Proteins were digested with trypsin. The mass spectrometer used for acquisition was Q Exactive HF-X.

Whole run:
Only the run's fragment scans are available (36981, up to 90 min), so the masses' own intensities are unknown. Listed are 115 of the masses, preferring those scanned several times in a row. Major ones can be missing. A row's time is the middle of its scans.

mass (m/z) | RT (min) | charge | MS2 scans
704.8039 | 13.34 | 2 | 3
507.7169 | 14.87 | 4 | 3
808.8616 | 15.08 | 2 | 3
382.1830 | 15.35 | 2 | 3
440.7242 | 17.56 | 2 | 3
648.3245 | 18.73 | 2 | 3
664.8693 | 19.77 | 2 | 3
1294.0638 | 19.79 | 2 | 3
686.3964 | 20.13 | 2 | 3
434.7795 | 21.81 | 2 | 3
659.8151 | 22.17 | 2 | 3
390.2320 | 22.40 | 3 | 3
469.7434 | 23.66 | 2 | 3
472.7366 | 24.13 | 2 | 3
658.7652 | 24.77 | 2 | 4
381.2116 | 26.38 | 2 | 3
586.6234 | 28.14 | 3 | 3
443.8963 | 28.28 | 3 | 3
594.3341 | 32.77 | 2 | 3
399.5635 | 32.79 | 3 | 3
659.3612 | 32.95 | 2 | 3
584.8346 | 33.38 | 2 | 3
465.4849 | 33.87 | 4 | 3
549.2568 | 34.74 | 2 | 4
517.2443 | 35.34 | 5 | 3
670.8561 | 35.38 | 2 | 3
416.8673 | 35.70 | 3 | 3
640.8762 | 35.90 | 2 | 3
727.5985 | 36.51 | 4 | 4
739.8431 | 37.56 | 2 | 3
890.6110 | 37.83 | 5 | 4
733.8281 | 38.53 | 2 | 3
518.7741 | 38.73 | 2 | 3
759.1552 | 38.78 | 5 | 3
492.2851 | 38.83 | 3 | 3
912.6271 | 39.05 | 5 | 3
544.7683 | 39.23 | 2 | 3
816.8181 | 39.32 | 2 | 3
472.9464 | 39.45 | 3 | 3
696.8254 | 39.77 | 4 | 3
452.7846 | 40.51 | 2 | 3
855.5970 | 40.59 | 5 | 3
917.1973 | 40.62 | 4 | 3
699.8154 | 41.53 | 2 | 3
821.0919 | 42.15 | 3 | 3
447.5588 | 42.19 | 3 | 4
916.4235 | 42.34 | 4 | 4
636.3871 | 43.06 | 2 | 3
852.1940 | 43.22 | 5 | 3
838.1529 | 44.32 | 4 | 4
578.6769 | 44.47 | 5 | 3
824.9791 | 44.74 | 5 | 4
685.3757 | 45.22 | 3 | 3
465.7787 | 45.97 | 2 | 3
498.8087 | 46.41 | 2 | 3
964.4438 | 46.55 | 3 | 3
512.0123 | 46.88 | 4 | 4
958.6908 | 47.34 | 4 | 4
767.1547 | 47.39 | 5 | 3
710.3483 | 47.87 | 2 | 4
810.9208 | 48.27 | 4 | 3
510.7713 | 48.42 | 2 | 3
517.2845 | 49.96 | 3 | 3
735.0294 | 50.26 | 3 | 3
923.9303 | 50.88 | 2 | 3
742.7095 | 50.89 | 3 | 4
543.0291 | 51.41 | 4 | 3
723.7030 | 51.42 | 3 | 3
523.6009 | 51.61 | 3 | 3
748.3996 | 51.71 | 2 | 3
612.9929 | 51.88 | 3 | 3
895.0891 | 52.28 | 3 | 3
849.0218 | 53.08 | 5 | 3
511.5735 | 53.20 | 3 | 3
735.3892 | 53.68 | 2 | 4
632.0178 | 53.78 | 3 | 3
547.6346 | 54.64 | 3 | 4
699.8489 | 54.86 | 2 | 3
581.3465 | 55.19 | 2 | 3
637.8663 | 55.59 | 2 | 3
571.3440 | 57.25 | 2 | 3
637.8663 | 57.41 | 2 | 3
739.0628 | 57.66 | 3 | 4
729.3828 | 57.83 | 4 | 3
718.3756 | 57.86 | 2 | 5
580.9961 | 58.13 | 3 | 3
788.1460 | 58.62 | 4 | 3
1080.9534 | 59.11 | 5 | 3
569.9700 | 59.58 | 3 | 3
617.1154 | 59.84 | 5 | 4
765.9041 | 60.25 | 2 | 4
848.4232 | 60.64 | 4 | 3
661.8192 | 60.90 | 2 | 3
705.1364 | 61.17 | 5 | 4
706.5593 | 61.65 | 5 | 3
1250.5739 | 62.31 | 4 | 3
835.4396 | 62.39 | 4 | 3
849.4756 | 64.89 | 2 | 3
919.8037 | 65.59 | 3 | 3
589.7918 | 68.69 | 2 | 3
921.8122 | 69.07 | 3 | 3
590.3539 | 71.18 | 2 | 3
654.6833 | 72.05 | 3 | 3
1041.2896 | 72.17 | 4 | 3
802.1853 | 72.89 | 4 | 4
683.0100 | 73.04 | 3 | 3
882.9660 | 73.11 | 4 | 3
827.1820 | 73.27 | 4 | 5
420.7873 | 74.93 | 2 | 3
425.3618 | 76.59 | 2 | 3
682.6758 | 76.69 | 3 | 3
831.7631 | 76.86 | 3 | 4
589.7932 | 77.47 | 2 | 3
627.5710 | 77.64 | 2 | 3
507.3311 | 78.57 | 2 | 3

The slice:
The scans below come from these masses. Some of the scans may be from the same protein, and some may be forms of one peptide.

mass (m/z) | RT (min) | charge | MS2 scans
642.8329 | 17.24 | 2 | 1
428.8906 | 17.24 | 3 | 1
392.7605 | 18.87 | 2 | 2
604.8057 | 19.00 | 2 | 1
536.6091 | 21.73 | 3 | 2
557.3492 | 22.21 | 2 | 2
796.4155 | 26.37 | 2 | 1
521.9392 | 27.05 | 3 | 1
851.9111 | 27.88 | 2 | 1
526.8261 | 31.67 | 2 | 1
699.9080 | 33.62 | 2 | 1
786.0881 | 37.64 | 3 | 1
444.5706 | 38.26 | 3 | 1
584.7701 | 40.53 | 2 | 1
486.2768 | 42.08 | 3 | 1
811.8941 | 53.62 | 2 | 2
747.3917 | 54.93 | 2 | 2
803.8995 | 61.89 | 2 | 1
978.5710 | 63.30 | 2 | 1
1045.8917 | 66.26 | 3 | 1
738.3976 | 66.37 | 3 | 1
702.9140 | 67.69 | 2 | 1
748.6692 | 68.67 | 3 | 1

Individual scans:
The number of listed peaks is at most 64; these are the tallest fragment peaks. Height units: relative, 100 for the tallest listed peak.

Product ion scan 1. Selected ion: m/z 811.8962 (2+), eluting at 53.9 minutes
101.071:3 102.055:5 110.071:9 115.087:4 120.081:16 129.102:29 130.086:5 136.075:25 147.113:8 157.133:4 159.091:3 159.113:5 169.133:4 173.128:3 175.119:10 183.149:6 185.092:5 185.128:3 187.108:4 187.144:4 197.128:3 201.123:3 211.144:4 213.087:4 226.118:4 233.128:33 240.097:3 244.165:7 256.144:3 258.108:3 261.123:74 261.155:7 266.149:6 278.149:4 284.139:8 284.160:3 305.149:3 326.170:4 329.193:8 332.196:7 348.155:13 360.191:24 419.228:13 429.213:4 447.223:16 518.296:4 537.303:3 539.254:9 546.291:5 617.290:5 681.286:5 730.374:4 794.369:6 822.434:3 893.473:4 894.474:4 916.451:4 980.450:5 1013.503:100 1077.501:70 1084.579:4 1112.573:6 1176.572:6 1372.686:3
Annotation: 102.06 imm. E | 136.08 imm. Y | 159.09 imm. W | 159.11 a_2 | 175.12 y_1 | 187.11 b_2 | 266.15 b_3-H2O | 284.16 b_3 | 348.16 internal-SPY | 360.19 internal-PYV | 419.23 a_4 | 429.21 b_4-H2O | 447.22 b_4 | 518.30 a_5 | 539.25 y_8(2+) | 546.29 b_5 | 617.29 y_5-CH4SO | 681.29 y_5 | 730.37 y_6-CH4SO | 794.37 y_6 | 916.45 y_7-CH4SO | 980.45 y_7 | 1013.50 y_8-CH4SO | 1077.50 y_8 | 1112.57 y_9-CH4SO | 1176.57 y_9 | 1372.69 y_11-CH4SO
Ranking:
  VSPYVPWIEETM(+15.99)R (high)

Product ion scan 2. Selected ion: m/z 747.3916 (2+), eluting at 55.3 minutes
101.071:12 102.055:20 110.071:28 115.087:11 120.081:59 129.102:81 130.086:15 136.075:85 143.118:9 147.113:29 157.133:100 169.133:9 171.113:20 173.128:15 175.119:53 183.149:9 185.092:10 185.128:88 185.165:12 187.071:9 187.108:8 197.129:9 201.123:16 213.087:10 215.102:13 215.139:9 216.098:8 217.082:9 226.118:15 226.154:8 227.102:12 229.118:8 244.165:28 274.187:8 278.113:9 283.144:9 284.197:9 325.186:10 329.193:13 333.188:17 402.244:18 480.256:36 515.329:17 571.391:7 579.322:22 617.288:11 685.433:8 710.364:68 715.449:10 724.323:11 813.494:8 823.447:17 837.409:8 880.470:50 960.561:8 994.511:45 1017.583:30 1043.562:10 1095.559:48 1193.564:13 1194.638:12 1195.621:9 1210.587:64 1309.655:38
Annotation: 120.08 imm. F | 143.12 internal-GI-CO | 157.13 a_2 | 171.11 internal-GI | 175.12 y_1 | 185.13 b_2 | 187.11 internal-VD-CO | 215.10 internal-VD | 216.10 internal-TN | 217.08 internal-DT | 284.20 b_3 | 333.19 y_3 | 480.26 y_4 | 579.32 y_5 | 710.36 y_6 | 823.45 y_7 | 880.47 y_8 | 994.51 y_9 | 1095.56 y_10 | 1193.56 y_11-NH3 | 1210.59 y_11 | 1309.66 y_12
Ranking:
  AIVDTNGIMVFGTR (high)

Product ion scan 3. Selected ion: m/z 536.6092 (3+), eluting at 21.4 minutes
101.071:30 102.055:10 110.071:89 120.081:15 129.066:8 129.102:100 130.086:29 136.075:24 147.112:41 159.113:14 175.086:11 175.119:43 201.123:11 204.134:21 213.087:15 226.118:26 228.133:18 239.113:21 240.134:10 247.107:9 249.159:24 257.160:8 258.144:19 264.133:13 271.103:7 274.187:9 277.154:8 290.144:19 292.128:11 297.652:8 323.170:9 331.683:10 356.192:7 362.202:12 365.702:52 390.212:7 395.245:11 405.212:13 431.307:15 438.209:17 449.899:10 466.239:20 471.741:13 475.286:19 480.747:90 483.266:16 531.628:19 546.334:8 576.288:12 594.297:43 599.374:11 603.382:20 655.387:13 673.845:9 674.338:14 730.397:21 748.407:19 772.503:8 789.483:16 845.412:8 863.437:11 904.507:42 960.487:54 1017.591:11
Annotation: 101.07 imm. Q | 136.08 imm. Y | 175.12 y_1 | 226.12 b_3-H2O | 365.70 y_5-H2O(2+) | 405.21 internal-QYL | 431.31 y_3 | 471.74 y_7-H2O(2+) | 480.75 y_7(2+) | 546.33 y_4 | 673.85 y_10-H2O(2+) | 674.34 y_10-NH3(2+) | 730.40 y_5-H2O | 748.41 y_5 | 863.44 y_6 | 960.49 y_7
Ranking:
  GSVQYLPDW(+15.99)DKKR (fairly high)

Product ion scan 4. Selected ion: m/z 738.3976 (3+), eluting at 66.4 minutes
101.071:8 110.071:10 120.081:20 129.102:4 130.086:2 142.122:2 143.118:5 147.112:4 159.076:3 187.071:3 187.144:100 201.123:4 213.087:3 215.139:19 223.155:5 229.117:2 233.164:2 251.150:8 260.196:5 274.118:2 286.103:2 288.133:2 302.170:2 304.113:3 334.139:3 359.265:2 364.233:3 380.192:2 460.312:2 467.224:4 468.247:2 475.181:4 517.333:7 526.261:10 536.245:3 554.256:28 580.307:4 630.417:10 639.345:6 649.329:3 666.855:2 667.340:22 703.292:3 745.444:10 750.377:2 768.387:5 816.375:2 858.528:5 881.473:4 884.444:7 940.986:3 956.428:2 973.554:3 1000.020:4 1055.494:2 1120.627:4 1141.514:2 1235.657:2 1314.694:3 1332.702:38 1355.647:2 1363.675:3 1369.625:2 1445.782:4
Annotation: 110.07 imm. H | 120.08 imm. F | 129.10 y_1-H2O | 130.09 y_1-NH3 | 147.11 y_1 | 159.08 internal-GT | 187.14 a_2 | 201.12 internal-LS | 213.09 internal-PD | 215.14 b_2 | 223.16 internal-LH-CO | 229.12 internal-DI | 251.15 internal-LH | 260.20 y_2 | 286.10 internal-SSE-H2O | 302.17 b_3 | 304.11 internal-SSE | 359.27 y_3 | 364.23 internal-LHI | 380.19 internal-ELH | 460.31 y_4 | 467.22 internal-SELH | 475.18 internal-PDFD | 517.33 y_5 | 630.42 y_6 | 666.86 y_12(2+) | 703.29 internal-PDFDID | 745.44 y_7 | 750.38 b_7-H2O | 768.39 b_7 | 858.53 y_8 | 881.47 b_8 | 973.55 y_9 | 1000.02 y_18(2+) | 1120.63 y_10 | 1235.66 y_11 | 1314.69 y_12-H2O | 1332.70 y_12 | 1355.65 b_12 | 1445.78 y_13
Ranking:
  TLSSELHIPDFDIDLGTVLK (high)

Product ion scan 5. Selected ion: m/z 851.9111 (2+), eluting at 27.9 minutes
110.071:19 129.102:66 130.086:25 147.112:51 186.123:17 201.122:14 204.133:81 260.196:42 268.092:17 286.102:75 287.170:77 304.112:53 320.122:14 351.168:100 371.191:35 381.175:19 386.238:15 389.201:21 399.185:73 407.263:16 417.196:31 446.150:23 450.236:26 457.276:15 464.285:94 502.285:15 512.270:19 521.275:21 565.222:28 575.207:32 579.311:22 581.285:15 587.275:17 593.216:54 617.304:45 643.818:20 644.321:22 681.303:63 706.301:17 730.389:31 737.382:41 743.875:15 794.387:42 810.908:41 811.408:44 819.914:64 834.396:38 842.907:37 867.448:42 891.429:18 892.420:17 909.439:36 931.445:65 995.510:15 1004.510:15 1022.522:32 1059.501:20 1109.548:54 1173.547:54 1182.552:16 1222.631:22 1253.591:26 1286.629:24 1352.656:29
Annotation: 110.07 imm. H | 129.10 y_1-H2O | 130.09 y_1-NH3 | 147.11 y_1 | 186.12 y_2-H2O | 201.12 internal-SL | 204.13 y_2 | 286.10 b_3-H2O | 287.17 y_3-CH4SO | 304.11 b_3 | 351.17 y_3 | 386.24 y_4-CH4SO | 389.20 a_4 | 399.19 b_4-H2O | 417.20 b_4 | 450.24 y_4 | 457.28 y_5-CH4SO | 512.27 b_5-H2O | 521.28 y_5 | 587.28 y_10(2+) | 617.30 y_6-CH4SO | 643.82 y_11(2+) | 644.32 b_6 | 681.30 y_6 | 730.39 y_7-CH4SO | 743.88 y_13(2+) | 794.39 y_7 | 819.91 precursor-CH4SO(2+) | 842.91 precursor-H2O(2+) | 867.45 y_8-CH4SO | 891.43 b_8-H2O | 892.42 b_8-NH3 | 909.44 b_8 | 931.45 y_8 | 995.51 y_9-CH4SO | 1004.51 b_9-H2O | 1022.52 b_9 | 1059.50 y_9 | 1109.55 y_10-CH4SO | 1173.55 y_10 | 1182.55 b_10 | 1222.63 y_11-CH4SO | 1253.59 b_11 | 1286.63 y_11 | 1352.66 b_12
Ranking:
  ESSLLNQHIC(+57.02)AVM(+15.99)GK (high)

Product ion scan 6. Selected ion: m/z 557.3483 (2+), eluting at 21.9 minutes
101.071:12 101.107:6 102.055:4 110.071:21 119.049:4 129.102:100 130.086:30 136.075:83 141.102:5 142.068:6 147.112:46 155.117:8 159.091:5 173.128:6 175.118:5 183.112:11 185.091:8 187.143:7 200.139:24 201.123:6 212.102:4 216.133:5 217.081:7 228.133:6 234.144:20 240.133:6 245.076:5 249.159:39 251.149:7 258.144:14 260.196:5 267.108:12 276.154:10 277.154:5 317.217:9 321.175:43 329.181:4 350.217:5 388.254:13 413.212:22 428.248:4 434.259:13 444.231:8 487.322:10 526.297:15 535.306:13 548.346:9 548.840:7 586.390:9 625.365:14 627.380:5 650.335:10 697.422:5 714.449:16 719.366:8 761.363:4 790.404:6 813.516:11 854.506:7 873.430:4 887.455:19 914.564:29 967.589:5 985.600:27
Annotation: 101.07 imm. Q | 101.11 a_1 | 129.10 y_1-H2O | 130.09 y_1-NH3 | 147.11 y_1 | 183.11 b_2-NH3 | 200.14 b_2 | 228.13 internal-VAG | 260.20 y_2 | 317.22 y_3 | 329.18 internal-TVQ | 388.25 y_4 | 428.25 internal-TVQV | 487.32 y_5 | 548.35 precursor-H2O(2+) | 548.84 precursor-NH3(2+) | 586.39 y_6 | 627.38 b_6 | 697.42 y_7-NH3 | 714.45 y_7 | 813.52 y_8 | 854.51 b_9 | 914.56 y_9 | 967.59 b_10 | 985.60 y_10
Ranking:
  KATVQVVAGLK (fairly high)

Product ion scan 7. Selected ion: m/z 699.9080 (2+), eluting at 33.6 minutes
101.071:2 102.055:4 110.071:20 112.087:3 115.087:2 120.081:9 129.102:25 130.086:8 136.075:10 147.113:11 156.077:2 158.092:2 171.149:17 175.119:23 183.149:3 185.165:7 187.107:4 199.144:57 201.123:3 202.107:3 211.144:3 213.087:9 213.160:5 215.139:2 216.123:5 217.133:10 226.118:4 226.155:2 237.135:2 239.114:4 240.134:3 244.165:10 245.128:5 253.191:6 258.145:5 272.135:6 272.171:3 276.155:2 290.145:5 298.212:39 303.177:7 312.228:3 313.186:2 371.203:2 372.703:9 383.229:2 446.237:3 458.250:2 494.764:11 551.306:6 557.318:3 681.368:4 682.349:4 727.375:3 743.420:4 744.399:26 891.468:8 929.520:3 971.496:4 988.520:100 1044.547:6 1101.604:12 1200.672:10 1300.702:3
Annotation: 101.07 imm. Q | 102.06 imm. E | 112.09 imm. R-NH3 | 120.08 imm. F | 158.09 y_1-NH3 | 171.15 a_2 | 175.12 y_1 | 183.15 internal-LP-CO | 185.17 internal-VL-CO | 199.14 b_2 | 211.14 internal-LP | 213.16 internal-VL | 217.13 internal-PF-CO | 240.13 internal-KE-H2O | 245.13 internal-PF | 258.15 internal-KE | 298.21 b_3 | 303.18 y_2 | 312.23 internal-VVL | 313.19 internal-PSK | 372.70 y_6(2+) | 446.24 y_7(2+) | 494.76 y_8(2+) | 551.31 y_9(2+) | 727.38 y_6-NH3 | 744.40 y_6 | 891.47 y_7 | 971.50 y_8-NH3 | 988.52 y_8 | 1101.60 y_9 | 1200.67 y_10
Ranking:
  VVVLPFPSKEQR (high)

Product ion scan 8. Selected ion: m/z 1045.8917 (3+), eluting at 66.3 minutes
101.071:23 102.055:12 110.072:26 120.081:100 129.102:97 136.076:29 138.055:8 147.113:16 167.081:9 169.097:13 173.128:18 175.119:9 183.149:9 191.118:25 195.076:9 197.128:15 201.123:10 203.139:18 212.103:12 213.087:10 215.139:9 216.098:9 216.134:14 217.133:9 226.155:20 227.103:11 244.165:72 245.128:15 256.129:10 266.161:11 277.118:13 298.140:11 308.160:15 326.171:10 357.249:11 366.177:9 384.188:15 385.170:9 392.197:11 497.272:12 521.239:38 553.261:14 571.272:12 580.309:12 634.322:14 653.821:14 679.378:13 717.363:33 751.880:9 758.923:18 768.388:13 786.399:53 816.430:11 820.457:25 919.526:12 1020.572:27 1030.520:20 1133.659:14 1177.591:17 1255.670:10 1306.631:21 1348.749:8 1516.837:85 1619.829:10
Annotation: 101.07 imm. Q | 102.06 imm. E | 120.08 imm. F | 129.10 y_1-H2O | 147.11 y_1 | 169.10 internal-PA | 173.13 internal-TV-CO | 197.13 internal-VP | 201.12 internal-TV | 215.14 internal-IT | 216.10 internal-SQ | 216.13 b_2 | 217.13 internal-PF-CO | 226.16 y_2-H2O | 227.10 internal-PE | 244.17 y_2 | 245.13 internal-PF | 256.13 internal-PAS | 277.12 internal-FE | 298.14 internal-PEA | 357.25 y_3 | 384.19 internal-PASQ | 385.17 internal-PEAS | 392.20 internal-PFF | 497.27 internal-PASQL | 521.24 internal-PFFE | 571.27 internal-PEASSV | 634.32 internal-PFFEI | 653.82 b_12(2+) | 751.88 b_14-H2O(2+) | 758.92 y_14(2+) | 768.39 b_8-H2O | 786.40 b_8 | 820.46 y_7 | 919.53 y_8 | 1020.57 y_9 | 1030.52 b_10 | 1133.66 y_10 | 1177.59 b_11 | 1306.63 b_12 | 1348.75 y_12 | 1516.84 y_14 | 1619.83 b_15
Ranking:
  SKPEASSVPFFEITVPASQLTVSQFTLPK (high)

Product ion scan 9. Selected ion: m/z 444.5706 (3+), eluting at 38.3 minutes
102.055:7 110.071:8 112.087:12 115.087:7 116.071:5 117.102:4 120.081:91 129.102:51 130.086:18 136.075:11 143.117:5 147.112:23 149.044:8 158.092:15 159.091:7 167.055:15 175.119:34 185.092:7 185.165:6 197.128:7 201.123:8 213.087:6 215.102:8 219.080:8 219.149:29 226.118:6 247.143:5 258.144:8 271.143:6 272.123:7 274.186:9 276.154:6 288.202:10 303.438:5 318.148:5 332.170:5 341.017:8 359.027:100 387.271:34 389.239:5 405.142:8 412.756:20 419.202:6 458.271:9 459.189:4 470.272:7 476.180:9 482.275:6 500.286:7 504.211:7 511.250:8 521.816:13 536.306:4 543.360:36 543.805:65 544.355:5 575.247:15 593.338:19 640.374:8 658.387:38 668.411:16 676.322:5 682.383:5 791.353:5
Annotation: 112.09 imm. R-NH3 | 158.09 y_1-NH3 | 175.12 y_1 | 219.08 b_2 | 272.12 internal-VDG | 288.20 y_2 | 318.15 b_3 | 387.27 y_3 | 504.21 b_5 | 511.25 b_6-CH4SO | 543.36 y_5 | 575.25 b_6 | 640.37 y_6-H2O | 658.39 y_6
Ranking:
  M(+15.99)AVDAAVDGVVIR (high)

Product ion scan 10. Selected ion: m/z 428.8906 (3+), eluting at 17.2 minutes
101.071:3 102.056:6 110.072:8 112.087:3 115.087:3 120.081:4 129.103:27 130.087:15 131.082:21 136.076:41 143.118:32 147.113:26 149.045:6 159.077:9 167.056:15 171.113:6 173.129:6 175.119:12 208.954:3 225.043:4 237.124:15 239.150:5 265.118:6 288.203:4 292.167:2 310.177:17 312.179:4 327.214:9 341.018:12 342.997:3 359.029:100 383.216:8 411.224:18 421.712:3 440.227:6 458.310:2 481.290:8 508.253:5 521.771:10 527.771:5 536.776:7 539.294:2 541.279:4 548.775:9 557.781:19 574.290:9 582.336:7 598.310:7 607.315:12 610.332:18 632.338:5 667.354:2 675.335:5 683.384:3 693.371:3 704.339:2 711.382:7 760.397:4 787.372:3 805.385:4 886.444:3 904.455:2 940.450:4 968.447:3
Annotation: 102.06 imm. E | 112.09 imm. R-NH3 | 129.10 y_1-H2O | 130.09 y_1-NH3 | 136.08 imm. Y | 143.12 a_2 | 147.11 y_1 | 171.11 b_2 | 237.12 internal-TY-CO | 265.12 internal-TY | 292.17 y_2-H2O | 310.18 y_2 | 327.21 b_3 | 411.22 y_3 | 440.23 internal-RPGE | 481.29 b_5 | 548.78 y_9-H2O(2+) | 557.78 y_9(2+) | 574.29 y_4 | 582.34 a_6 | 598.31 y_10-H2O(2+) | 607.32 y_10(2+) | 610.33 b_6 | 675.34 y_5 | 683.38 a_7 | 693.37 b_7-H2O | 711.38 b_7 | 940.45 y_8-H2O
Ranking:
  AVRPGETYTYK (high)

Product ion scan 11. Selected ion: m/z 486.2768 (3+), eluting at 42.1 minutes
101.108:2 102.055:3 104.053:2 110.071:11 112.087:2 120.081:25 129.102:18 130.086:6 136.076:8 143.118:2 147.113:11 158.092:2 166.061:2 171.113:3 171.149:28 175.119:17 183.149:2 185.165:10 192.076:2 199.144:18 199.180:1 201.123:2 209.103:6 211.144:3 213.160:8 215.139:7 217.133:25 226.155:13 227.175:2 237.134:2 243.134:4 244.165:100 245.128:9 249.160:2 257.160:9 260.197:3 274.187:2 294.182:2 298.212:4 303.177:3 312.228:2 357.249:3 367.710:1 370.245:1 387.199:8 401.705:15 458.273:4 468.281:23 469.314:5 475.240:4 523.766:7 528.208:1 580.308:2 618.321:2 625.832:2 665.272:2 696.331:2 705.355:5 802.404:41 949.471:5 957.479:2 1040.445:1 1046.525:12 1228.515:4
Relative to scan 7, the neutral mass is about 58.01 Da heavier. Recurring here: that scan's b_2, b_3, y_1 and y_2. Shifted by that mass, divided by the ion's charge: scan 7's y_6 to 802.40, y_6(2+) to 401.71, y_7 to 949.47, y_7(2+) to 475.24, y_8 to 1046.53.
Annotation: 102.06 imm. E | 112.09 imm. R-NH3 | 120.08 imm. F | 158.09 y_1-NH3 | 171.15 a_2 | 175.12 y_1 | 199.14 b_2 | 298.21 b_3 | 303.18 y_2 | 312.23 internal-VVL | 401.71 y_6(2+) | 475.24 y_7(2+) | 523.77 y_8(2+) | 580.31 y_9(2+) | 618.32 y_4 | 705.36 y_5 | 802.40 y_6 | 949.47 y_7 | 1046.53 y_8
Ranking:
  VVVLPFPSK(+58.01)EQR (medium)

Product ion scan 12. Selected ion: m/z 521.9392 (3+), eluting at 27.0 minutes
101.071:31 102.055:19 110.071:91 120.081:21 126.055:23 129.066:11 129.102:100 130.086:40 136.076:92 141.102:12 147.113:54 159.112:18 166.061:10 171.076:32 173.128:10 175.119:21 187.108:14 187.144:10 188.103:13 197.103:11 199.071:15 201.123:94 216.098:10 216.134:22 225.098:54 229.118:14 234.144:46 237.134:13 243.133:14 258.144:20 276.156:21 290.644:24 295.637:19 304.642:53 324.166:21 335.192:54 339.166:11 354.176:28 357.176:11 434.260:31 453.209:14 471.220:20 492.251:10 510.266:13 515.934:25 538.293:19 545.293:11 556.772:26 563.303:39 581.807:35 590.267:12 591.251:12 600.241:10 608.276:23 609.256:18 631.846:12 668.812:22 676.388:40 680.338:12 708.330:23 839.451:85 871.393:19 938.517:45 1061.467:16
Annotation: 101.07 a_1 | 102.06 imm. E | 110.07 imm. H | 129.10 y_1-H2O | 130.09 y_1-NH3 | 136.08 imm. Y | 147.11 y_1 | 159.11 internal-SV-CO | 173.13 internal-VT-CO | 187.11 internal-SV | 188.10 a_2 | 197.10 internal-SH-CO | 199.07 b_2-NH3 | 201.12 internal-VT | 216.10 b_2 | 216.13 y_2-H2O | 225.10 internal-SH | 229.12 internal-EV | 234.14 y_2 | 237.13 internal-HV | 243.13 internal-LE | 304.64 b_6-H2O(2+) | 324.17 internal-VSH | 335.19 y_3 | 354.18 b_7-H2O(2+) | 434.26 y_4 | 471.22 b_5-H2O | 492.25 b_9-H2O(2+) | 515.93 precursor-H2O(3+) | 538.29 y_9(2+) | 545.29 y_5-H2O | 556.77 b_10-H2O(2+) | 563.30 y_5 | 581.81 y_10(2+) | 608.28 b_6-H2O | 609.26 b_6-NH3 | 676.39 y_6 | 708.33 b_7-NH3 | 839.45 y_7 | 871.39 b_8-NH3 | 938.52 y_8
Ranking:
  QSSVSHVYLEVTSK (high)

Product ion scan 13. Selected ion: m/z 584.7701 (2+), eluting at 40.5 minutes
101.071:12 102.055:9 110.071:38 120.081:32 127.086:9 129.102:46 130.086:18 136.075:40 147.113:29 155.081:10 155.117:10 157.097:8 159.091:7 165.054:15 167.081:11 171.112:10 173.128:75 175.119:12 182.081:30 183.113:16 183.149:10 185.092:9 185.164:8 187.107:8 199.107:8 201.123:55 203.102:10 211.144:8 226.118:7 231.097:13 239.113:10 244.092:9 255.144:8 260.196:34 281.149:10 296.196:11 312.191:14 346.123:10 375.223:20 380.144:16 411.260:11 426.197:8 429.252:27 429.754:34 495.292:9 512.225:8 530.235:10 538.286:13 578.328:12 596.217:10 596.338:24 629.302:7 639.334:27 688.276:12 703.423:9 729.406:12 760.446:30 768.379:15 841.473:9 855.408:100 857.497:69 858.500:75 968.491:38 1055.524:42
Annotation: 101.07 imm. Q | 102.06 imm. E | 136.08 imm. Y | 182.08 y_1 | 203.10 a_2 | 231.10 b_2 | 281.15 y_2 | 346.12 b_3 | 688.28 b_6
Ranking:
  TEDVDQVTVY (medium)

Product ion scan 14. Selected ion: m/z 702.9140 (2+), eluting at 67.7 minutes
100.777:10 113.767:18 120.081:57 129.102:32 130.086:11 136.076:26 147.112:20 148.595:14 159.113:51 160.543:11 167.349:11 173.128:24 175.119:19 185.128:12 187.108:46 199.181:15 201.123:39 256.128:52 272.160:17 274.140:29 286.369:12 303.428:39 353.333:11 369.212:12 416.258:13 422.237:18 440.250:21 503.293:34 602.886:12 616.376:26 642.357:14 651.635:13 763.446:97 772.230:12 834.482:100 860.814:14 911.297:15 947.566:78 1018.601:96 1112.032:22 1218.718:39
Annotation: 120.08 imm. F | 159.11 a_2 | 173.13 internal-SI-CO | 175.12 y_1 | 185.13 internal-IA | 187.11 b_2 | 201.12 internal-SI | 256.13 b_3-H2O | 272.16 internal-SIA | 274.14 b_3 | 369.21 b_4-H2O | 416.26 y_4 | 440.25 b_5-H2O | 503.29 y_5 | 616.38 y_6 | 763.45 y_7 | 834.48 y_8 | 947.57 y_9 | 1018.60 y_10 | 1218.72 y_12
Ranking:
  SVSIALAFLSLGAR (high)

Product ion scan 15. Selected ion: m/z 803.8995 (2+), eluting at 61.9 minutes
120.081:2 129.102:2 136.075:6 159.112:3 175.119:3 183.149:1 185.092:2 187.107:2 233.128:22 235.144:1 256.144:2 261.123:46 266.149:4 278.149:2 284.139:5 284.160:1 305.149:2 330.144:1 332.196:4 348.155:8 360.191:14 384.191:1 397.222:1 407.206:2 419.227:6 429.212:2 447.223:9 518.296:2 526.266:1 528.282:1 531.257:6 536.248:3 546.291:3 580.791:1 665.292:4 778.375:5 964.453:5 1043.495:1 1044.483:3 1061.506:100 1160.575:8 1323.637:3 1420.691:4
Compared with scan 1, this peptide measures about 15.99 Da lighter. The peaks in common include that scan's b_2, b_3, b_4, b_5 and y_1. Moved by the same mass, divided by the ion's charge: scan 1's y_5 to 665.29, y_6 to 778.38, y_7 to 964.45, y_8 to 1061.51, y_8(2+) to 531.26.
Annotation: 136.08 imm. Y | 159.11 a_2 | 175.12 y_1 | 185.09 internal-SP | 187.11 b_2 | 233.13 internal-PY-CO | 256.14 internal-PW-CO | 261.12 internal-PY | 266.15 b_3-H2O | 284.14 internal-PW | 284.16 b_3 | 330.14 internal-SPY-H2O | 348.16 internal-SPY | 360.19 internal-PYV | 397.22 internal-PWI | 407.21 y_3 | 419.23 a_4 | 429.21 b_4-H2O | 447.22 b_4 | 518.30 a_5 | 526.27 internal-PWIE | 528.28 b_5-H2O | 531.26 y_8(2+) | 536.25 y_4 | 546.29 b_5 | 580.79 y_9(2+) | 665.29 y_5 | 778.38 y_6 | 964.45 y_7 | 1043.50 y_8-H2O | 1044.48 y_8-NH3 | 1061.51 y_8 | 1160.58 y_9 | 1323.64 y_10 | 1420.69 y_11
Ranking:
  VSPYVPWIEETMR (high)

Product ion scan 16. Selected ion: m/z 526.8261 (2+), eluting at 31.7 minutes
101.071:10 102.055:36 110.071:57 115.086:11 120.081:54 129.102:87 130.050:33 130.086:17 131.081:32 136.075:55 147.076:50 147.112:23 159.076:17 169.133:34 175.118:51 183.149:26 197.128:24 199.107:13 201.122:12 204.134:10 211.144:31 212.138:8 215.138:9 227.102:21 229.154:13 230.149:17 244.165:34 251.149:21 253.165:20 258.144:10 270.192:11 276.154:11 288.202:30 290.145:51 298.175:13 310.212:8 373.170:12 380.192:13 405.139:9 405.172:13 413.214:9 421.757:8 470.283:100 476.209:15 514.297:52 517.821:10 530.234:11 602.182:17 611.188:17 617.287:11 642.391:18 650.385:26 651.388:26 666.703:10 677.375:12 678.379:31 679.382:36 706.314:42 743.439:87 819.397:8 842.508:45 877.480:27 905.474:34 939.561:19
Annotation: 102.06 imm. E | 175.12 y_1 | 183.15 a_2 | 211.14 b_2 | 270.19 y_2-H2O | 288.20 y_2 | 298.18 internal-PVT | 310.21 b_3 | 421.76 y_7(2+) | 470.28 y_8(2+) | 514.30 y_4 | 517.82 precursor-H2O(2+) | 642.39 y_5 | 743.44 y_6 | 842.51 y_7 | 939.56 y_8
Ranking:
  LPVTKPEIR (high)

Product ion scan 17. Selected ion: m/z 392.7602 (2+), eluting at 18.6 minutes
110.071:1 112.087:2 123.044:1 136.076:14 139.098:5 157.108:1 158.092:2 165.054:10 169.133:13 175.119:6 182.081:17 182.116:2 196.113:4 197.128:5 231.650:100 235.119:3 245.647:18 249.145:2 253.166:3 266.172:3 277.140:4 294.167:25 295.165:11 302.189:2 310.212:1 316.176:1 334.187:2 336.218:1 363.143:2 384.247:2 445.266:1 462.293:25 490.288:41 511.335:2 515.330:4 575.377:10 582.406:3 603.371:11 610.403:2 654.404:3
Annotation: 112.09 imm. R-NH3 | 157.11 y_1-H2O | 158.09 y_1-NH3 | 175.12 y_1 | 253.17 b_2-NH3 | 384.25 precursor-NH3(2+) | 515.33 y_5 | 582.41 a_6 | 610.40 b_6
Ranking:
  RLVGIAR (very low)
  RLGVALR (very low)
  RLGLLGR (very low)
  RIIGAVR (very low)

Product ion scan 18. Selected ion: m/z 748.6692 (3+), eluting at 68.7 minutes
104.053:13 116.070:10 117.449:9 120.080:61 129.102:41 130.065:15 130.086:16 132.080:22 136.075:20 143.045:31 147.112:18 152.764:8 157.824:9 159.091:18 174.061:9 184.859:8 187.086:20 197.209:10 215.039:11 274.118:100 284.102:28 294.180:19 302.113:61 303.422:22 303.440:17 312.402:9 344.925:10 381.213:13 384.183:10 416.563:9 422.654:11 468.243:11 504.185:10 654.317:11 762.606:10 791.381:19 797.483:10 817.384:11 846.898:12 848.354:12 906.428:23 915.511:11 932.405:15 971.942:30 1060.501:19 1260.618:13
Annotation: 104.05 imm. M | 120.08 imm. F | 129.10 y_1-H2O | 130.09 y_1-NH3 | 136.08 imm. Y | 147.11 y_1 | 159.09 imm. W | 274.12 a_2 | 284.10 b_2-H2O | 294.18 y_2 | 302.11 b_2 | 381.21 y_3 | 468.24 y_4 | 654.32 y_5 | 791.38 y_13(2+) | 817.38 y_6 | 846.90 y_14-H2O(2+) | 906.43 y_15(2+) | 932.41 y_7 | 971.94 y_16(2+) | 1060.50 y_8 | 1260.62 y_10
Ranking:
  DWMTESFSSLKDYWSSFK (high)

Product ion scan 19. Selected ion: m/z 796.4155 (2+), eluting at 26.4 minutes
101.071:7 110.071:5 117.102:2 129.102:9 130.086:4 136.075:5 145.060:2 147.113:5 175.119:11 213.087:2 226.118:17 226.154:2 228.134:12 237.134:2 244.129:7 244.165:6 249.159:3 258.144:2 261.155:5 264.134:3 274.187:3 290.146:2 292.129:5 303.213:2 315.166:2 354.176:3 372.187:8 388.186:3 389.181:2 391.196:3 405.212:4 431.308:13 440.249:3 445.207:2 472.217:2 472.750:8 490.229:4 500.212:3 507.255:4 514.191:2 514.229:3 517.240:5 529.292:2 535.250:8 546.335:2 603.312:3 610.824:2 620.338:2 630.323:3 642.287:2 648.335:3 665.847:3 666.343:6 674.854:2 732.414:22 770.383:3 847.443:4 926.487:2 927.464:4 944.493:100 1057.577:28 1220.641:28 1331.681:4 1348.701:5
Relative to scan 3, the neutral mass is about 15.99 Da lighter. The peaks in common include scan 3's y_1, y_3 and y_4. Shifted by that mass, divided by the ion's charge: scan 3's y_5 to 732.41, y_6 to 847.44, y_7 to 944.49, y_7(2+) to 472.75.
Annotation: 101.07 imm. Q | 136.08 imm. Y | 145.06 b_2 | 175.12 y_1 | 213.09 internal-PD | 226.12 b_3-H2O | 228.13 internal-VQ | 244.13 b_3 | 264.13 internal-QY-CO | 292.13 internal-QY | 303.21 y_2 | 315.17 internal-SVQ | 354.18 b_4-H2O | 372.19 b_4 | 391.20 internal-VQY | 405.21 internal-QYL | 431.31 y_3 | 472.75 y_7(2+) | 507.26 a_5 | 514.19 internal-PDWD | 517.24 b_5-H2O | 529.29 y_8(2+) | 535.25 b_5 | 546.34 y_4 | 610.82 y_9(2+) | 620.34 a_6 | 630.32 b_6-H2O | 642.29 internal-PDWDK | 648.34 b_6 | 665.85 y_10-H2O(2+) | 666.34 y_10-NH3(2+) | 674.85 y_10(2+) | 732.41 y_5 | 770.38 internal-PDWDKK | 847.44 y_6 | 926.49 y_7-H2O | 927.46 y_7-NH3 | 944.49 y_7 | 1057.58 y_8 | 1220.64 y_9 | 1331.68 y_10-NH3 | 1348.70 y_10
Ranking:
  GSVQYLPDWDKKR (high)

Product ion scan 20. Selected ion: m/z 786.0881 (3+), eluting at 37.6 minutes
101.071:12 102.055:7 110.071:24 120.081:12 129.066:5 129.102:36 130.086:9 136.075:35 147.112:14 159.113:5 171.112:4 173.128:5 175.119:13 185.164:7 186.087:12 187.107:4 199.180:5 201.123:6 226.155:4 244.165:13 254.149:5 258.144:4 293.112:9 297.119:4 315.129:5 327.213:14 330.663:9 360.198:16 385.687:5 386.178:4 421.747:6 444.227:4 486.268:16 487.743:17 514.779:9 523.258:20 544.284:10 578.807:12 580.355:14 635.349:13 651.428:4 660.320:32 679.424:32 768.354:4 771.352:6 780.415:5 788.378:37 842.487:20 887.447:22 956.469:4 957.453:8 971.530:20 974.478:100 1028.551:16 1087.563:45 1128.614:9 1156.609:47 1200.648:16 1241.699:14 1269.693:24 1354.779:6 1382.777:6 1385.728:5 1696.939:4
Annotation: 101.07 imm. Q | 102.06 imm. E | 110.07 imm. H | 136.08 imm. Y | 159.11 internal-SV-CO | 171.11 b_2 | 173.13 internal-IS-CO | 175.12 y_1 | 186.09 internal-GQ | 187.11 internal-SV | 201.12 internal-IS | 254.15 internal-PGV | 293.11 internal-YE | 297.12 internal-EGQ-H2O | 315.13 internal-EGQ | 327.21 b_3 | 330.66 y_5(2+) | 360.20 y_3 | 386.18 y_6-NH3(2+) | 421.75 b_8(2+) | 444.23 y_7(2+) | 486.27 b_9(2+) | 487.74 y_8(2+) | 514.78 b_10(2+) | 523.26 y_4 | 544.28 y_9(2+) | 578.81 b_11(2+) | 580.36 b_6 | 635.35 b_12(2+) | 651.43 a_7 | 660.32 y_5 | 679.42 b_7 | 771.35 y_6-NH3 | 780.42 precursor-NH3(3+) | 788.38 y_6 | 842.49 b_8 | 887.45 y_7 | 956.47 y_8-H2O | 957.45 y_8-NH3 | 971.53 b_9 | 974.48 y_8 | 1028.55 b_10 | 1087.56 y_9 | 1128.61 a_11 | 1156.61 b_11 | 1200.65 y_10 | 1241.70 a_12 | 1269.69 b_12 | 1354.78 a_13 | 1382.78 b_13 | 1385.73 y_12 | 1696.94 b_16
Ranking:
  GLRPGVVYEGQLISVQHYGQR (high)

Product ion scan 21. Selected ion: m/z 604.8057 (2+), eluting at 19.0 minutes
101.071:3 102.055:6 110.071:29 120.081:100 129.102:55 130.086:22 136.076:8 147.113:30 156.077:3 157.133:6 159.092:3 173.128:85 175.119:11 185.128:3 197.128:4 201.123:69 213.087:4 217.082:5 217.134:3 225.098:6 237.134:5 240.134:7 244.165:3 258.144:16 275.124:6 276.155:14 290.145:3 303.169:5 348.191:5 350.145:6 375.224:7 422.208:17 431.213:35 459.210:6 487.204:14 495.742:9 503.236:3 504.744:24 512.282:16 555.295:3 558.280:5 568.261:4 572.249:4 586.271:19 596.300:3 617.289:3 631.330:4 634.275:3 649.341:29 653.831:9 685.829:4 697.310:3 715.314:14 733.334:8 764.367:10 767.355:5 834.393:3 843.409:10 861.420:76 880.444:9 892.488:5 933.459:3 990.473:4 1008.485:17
Annotation: 102.06 imm. E | 110.07 imm. H | 120.08 imm. F | 129.10 y_1-H2O | 130.09 y_1-NH3 | 147.11 y_1 | 173.13 a_2 | 201.12 b_2 | 213.09 internal-PD | 237.13 internal-HV | 258.14 y_2-H2O | 275.12 internal-HH | 276.16 y_2 | 348.19 b_3 | 350.15 internal-PDH | 375.22 y_3 | 422.21 y_7-H2O(2+) | 431.21 y_7(2+) | 487.20 internal-PDHH | 495.74 y_8-H2O(2+) | 503.24 internal-HHVE | 504.74 y_8(2+) | 512.28 y_4 | 586.27 internal-PDHHV | 631.33 y_5-H2O | 649.34 y_5 | 715.31 internal-PDHHVE | 764.37 y_6 | 834.39 b_7 | 843.41 y_7-H2O | 861.42 y_7 | 933.46 b_8 | 990.47 y_8-H2O | 1008.49 y_8
Ranking:
  SLFPDHHVEK (high)

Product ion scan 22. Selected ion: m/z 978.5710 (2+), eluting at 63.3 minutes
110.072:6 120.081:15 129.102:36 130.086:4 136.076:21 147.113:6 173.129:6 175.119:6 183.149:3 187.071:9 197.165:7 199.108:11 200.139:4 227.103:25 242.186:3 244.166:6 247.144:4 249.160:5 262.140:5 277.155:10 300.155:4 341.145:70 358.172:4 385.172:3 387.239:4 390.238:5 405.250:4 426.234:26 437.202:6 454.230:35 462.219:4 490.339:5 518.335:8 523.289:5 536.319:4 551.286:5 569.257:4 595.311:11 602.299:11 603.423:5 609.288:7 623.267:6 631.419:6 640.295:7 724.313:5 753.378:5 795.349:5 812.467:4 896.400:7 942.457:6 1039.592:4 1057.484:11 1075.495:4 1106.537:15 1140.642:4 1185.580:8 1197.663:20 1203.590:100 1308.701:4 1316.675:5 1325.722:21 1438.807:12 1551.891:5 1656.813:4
Annotation: 120.08 imm. F | 136.08 imm. Y | 175.12 y_1 | 242.19 b_2 | 387.24 b_3-H2O | 390.24 internal-LYL | 405.25 b_3 | 490.34 a_4 | 518.34 b_4 | 523.29 internal-VYIF | 536.32 y_4 | 603.42 a_5 | 631.42 b_5 | 812.47 y_6 | 1039.59 y_8 | 1140.64 y_9 | 1197.66 y_10 | 1308.70 y_11-NH3 | 1325.72 y_11 | 1438.81 y_12 | 1551.89 y_13
Ranking:
  KLYLIQGTQVYIFLTR (high)
Probably co-isolated: DAIPENLPPLTADFAEDK [z=2] - 147.11 y_1 | 187.07 b_2 | 262.14 y_2 | 300.16 b_3 | 462.22 y_4 | 609.29 y_5 | 640.30 b_6 | 724.31 y_6 | 753.38 b_7 | 795.35 y_7 | 896.40 y_8 | 1106.54 y_10 | 1203.59 y_11 | 1316.68 y_12 | 1656.81 y_15

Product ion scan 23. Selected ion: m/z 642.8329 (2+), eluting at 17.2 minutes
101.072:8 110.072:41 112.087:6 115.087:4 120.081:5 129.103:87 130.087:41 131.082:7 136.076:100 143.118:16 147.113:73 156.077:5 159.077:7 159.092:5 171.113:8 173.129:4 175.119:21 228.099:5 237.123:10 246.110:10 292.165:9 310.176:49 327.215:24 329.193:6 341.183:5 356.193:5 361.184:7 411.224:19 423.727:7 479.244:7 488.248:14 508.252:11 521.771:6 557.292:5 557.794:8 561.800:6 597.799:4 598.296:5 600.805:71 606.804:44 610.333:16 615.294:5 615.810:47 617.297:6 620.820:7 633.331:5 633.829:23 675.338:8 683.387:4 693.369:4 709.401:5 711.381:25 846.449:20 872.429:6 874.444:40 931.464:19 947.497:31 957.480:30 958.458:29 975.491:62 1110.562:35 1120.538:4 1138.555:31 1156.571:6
Same neutral mass as scan 10, at another charge and at about the same time. The peaks in common include that scan's b_2, b_3, b_6, b_7, y_1, y_2, y_3 and y_5.
Annotation: 112.09 imm. R-NH3 | 129.10 y_1-H2O | 130.09 y_1-NH3 | 136.08 imm. Y | 143.12 a_2 | 147.11 y_1 | 171.11 b_2 | 292.17 y_2-H2O | 310.18 y_2 | 327.22 b_3 | 356.19 b_7(2+) | 411.22 y_3 | 479.24 b_9-H2O(2+) | 488.25 b_9(2+) | 610.33 b_6 | 633.83 precursor-H2O(2+) | 675.34 y_5 | 683.39 a_7 | 693.37 b_7-H2O | 711.38 b_7 | 846.45 a_8 | 874.44 b_8 | 947.50 a_9 | 957.48 b_9-H2O | 958.46 y_8 | 975.49 b_9 | 1110.56 a_10 | 1120.54 b_10-H2O | 1138.56 b_10
Ranking:
  AVRPGETYTYK (high)

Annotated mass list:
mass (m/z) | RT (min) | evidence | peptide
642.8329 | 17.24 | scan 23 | AVRPGETYTYK
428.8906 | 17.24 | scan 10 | AVRPGETYTYK
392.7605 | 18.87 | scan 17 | RLVGIAR (only a guess)
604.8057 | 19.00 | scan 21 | SLFPDHHVEK
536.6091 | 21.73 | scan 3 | GSVQYLPDW(+15.99)DKKR
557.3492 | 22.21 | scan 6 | KATVQVVAGLK
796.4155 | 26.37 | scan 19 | GSVQYLPDWDKKR
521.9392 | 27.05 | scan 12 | QSSVSHVYLEVTSK
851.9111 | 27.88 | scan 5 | ESSLLNQHIC(+57.02)AVM(+15.99)GK
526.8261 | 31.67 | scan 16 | LPVTKPEIR
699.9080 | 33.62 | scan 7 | VVVLPFPSKEQR
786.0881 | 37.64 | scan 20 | GLRPGVVYEGQLISVQHYGQR
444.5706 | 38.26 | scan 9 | M(+15.99)AVDAAVDGVVIR
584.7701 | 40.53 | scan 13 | TEDVDQVTVY (uncertain)
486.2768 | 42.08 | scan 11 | VVVLPFPSK(+58.01)EQR (uncertain)
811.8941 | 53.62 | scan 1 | VSPYVPWIEETM(+15.99)R
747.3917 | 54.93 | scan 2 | AIVDTNGIMVFGTR
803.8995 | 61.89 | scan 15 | VSPYVPWIEETMR
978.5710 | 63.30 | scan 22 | KLYLIQGTQVYIFLTR
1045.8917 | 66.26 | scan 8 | SKPEASSVPFFEITVPASQLTVSQFTLPK
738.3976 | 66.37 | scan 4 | TLSSELHIPDFDIDLGTVLK
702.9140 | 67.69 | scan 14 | SVSIALAFLSLGAR
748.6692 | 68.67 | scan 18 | DWMTESFSSLKDYWSSFK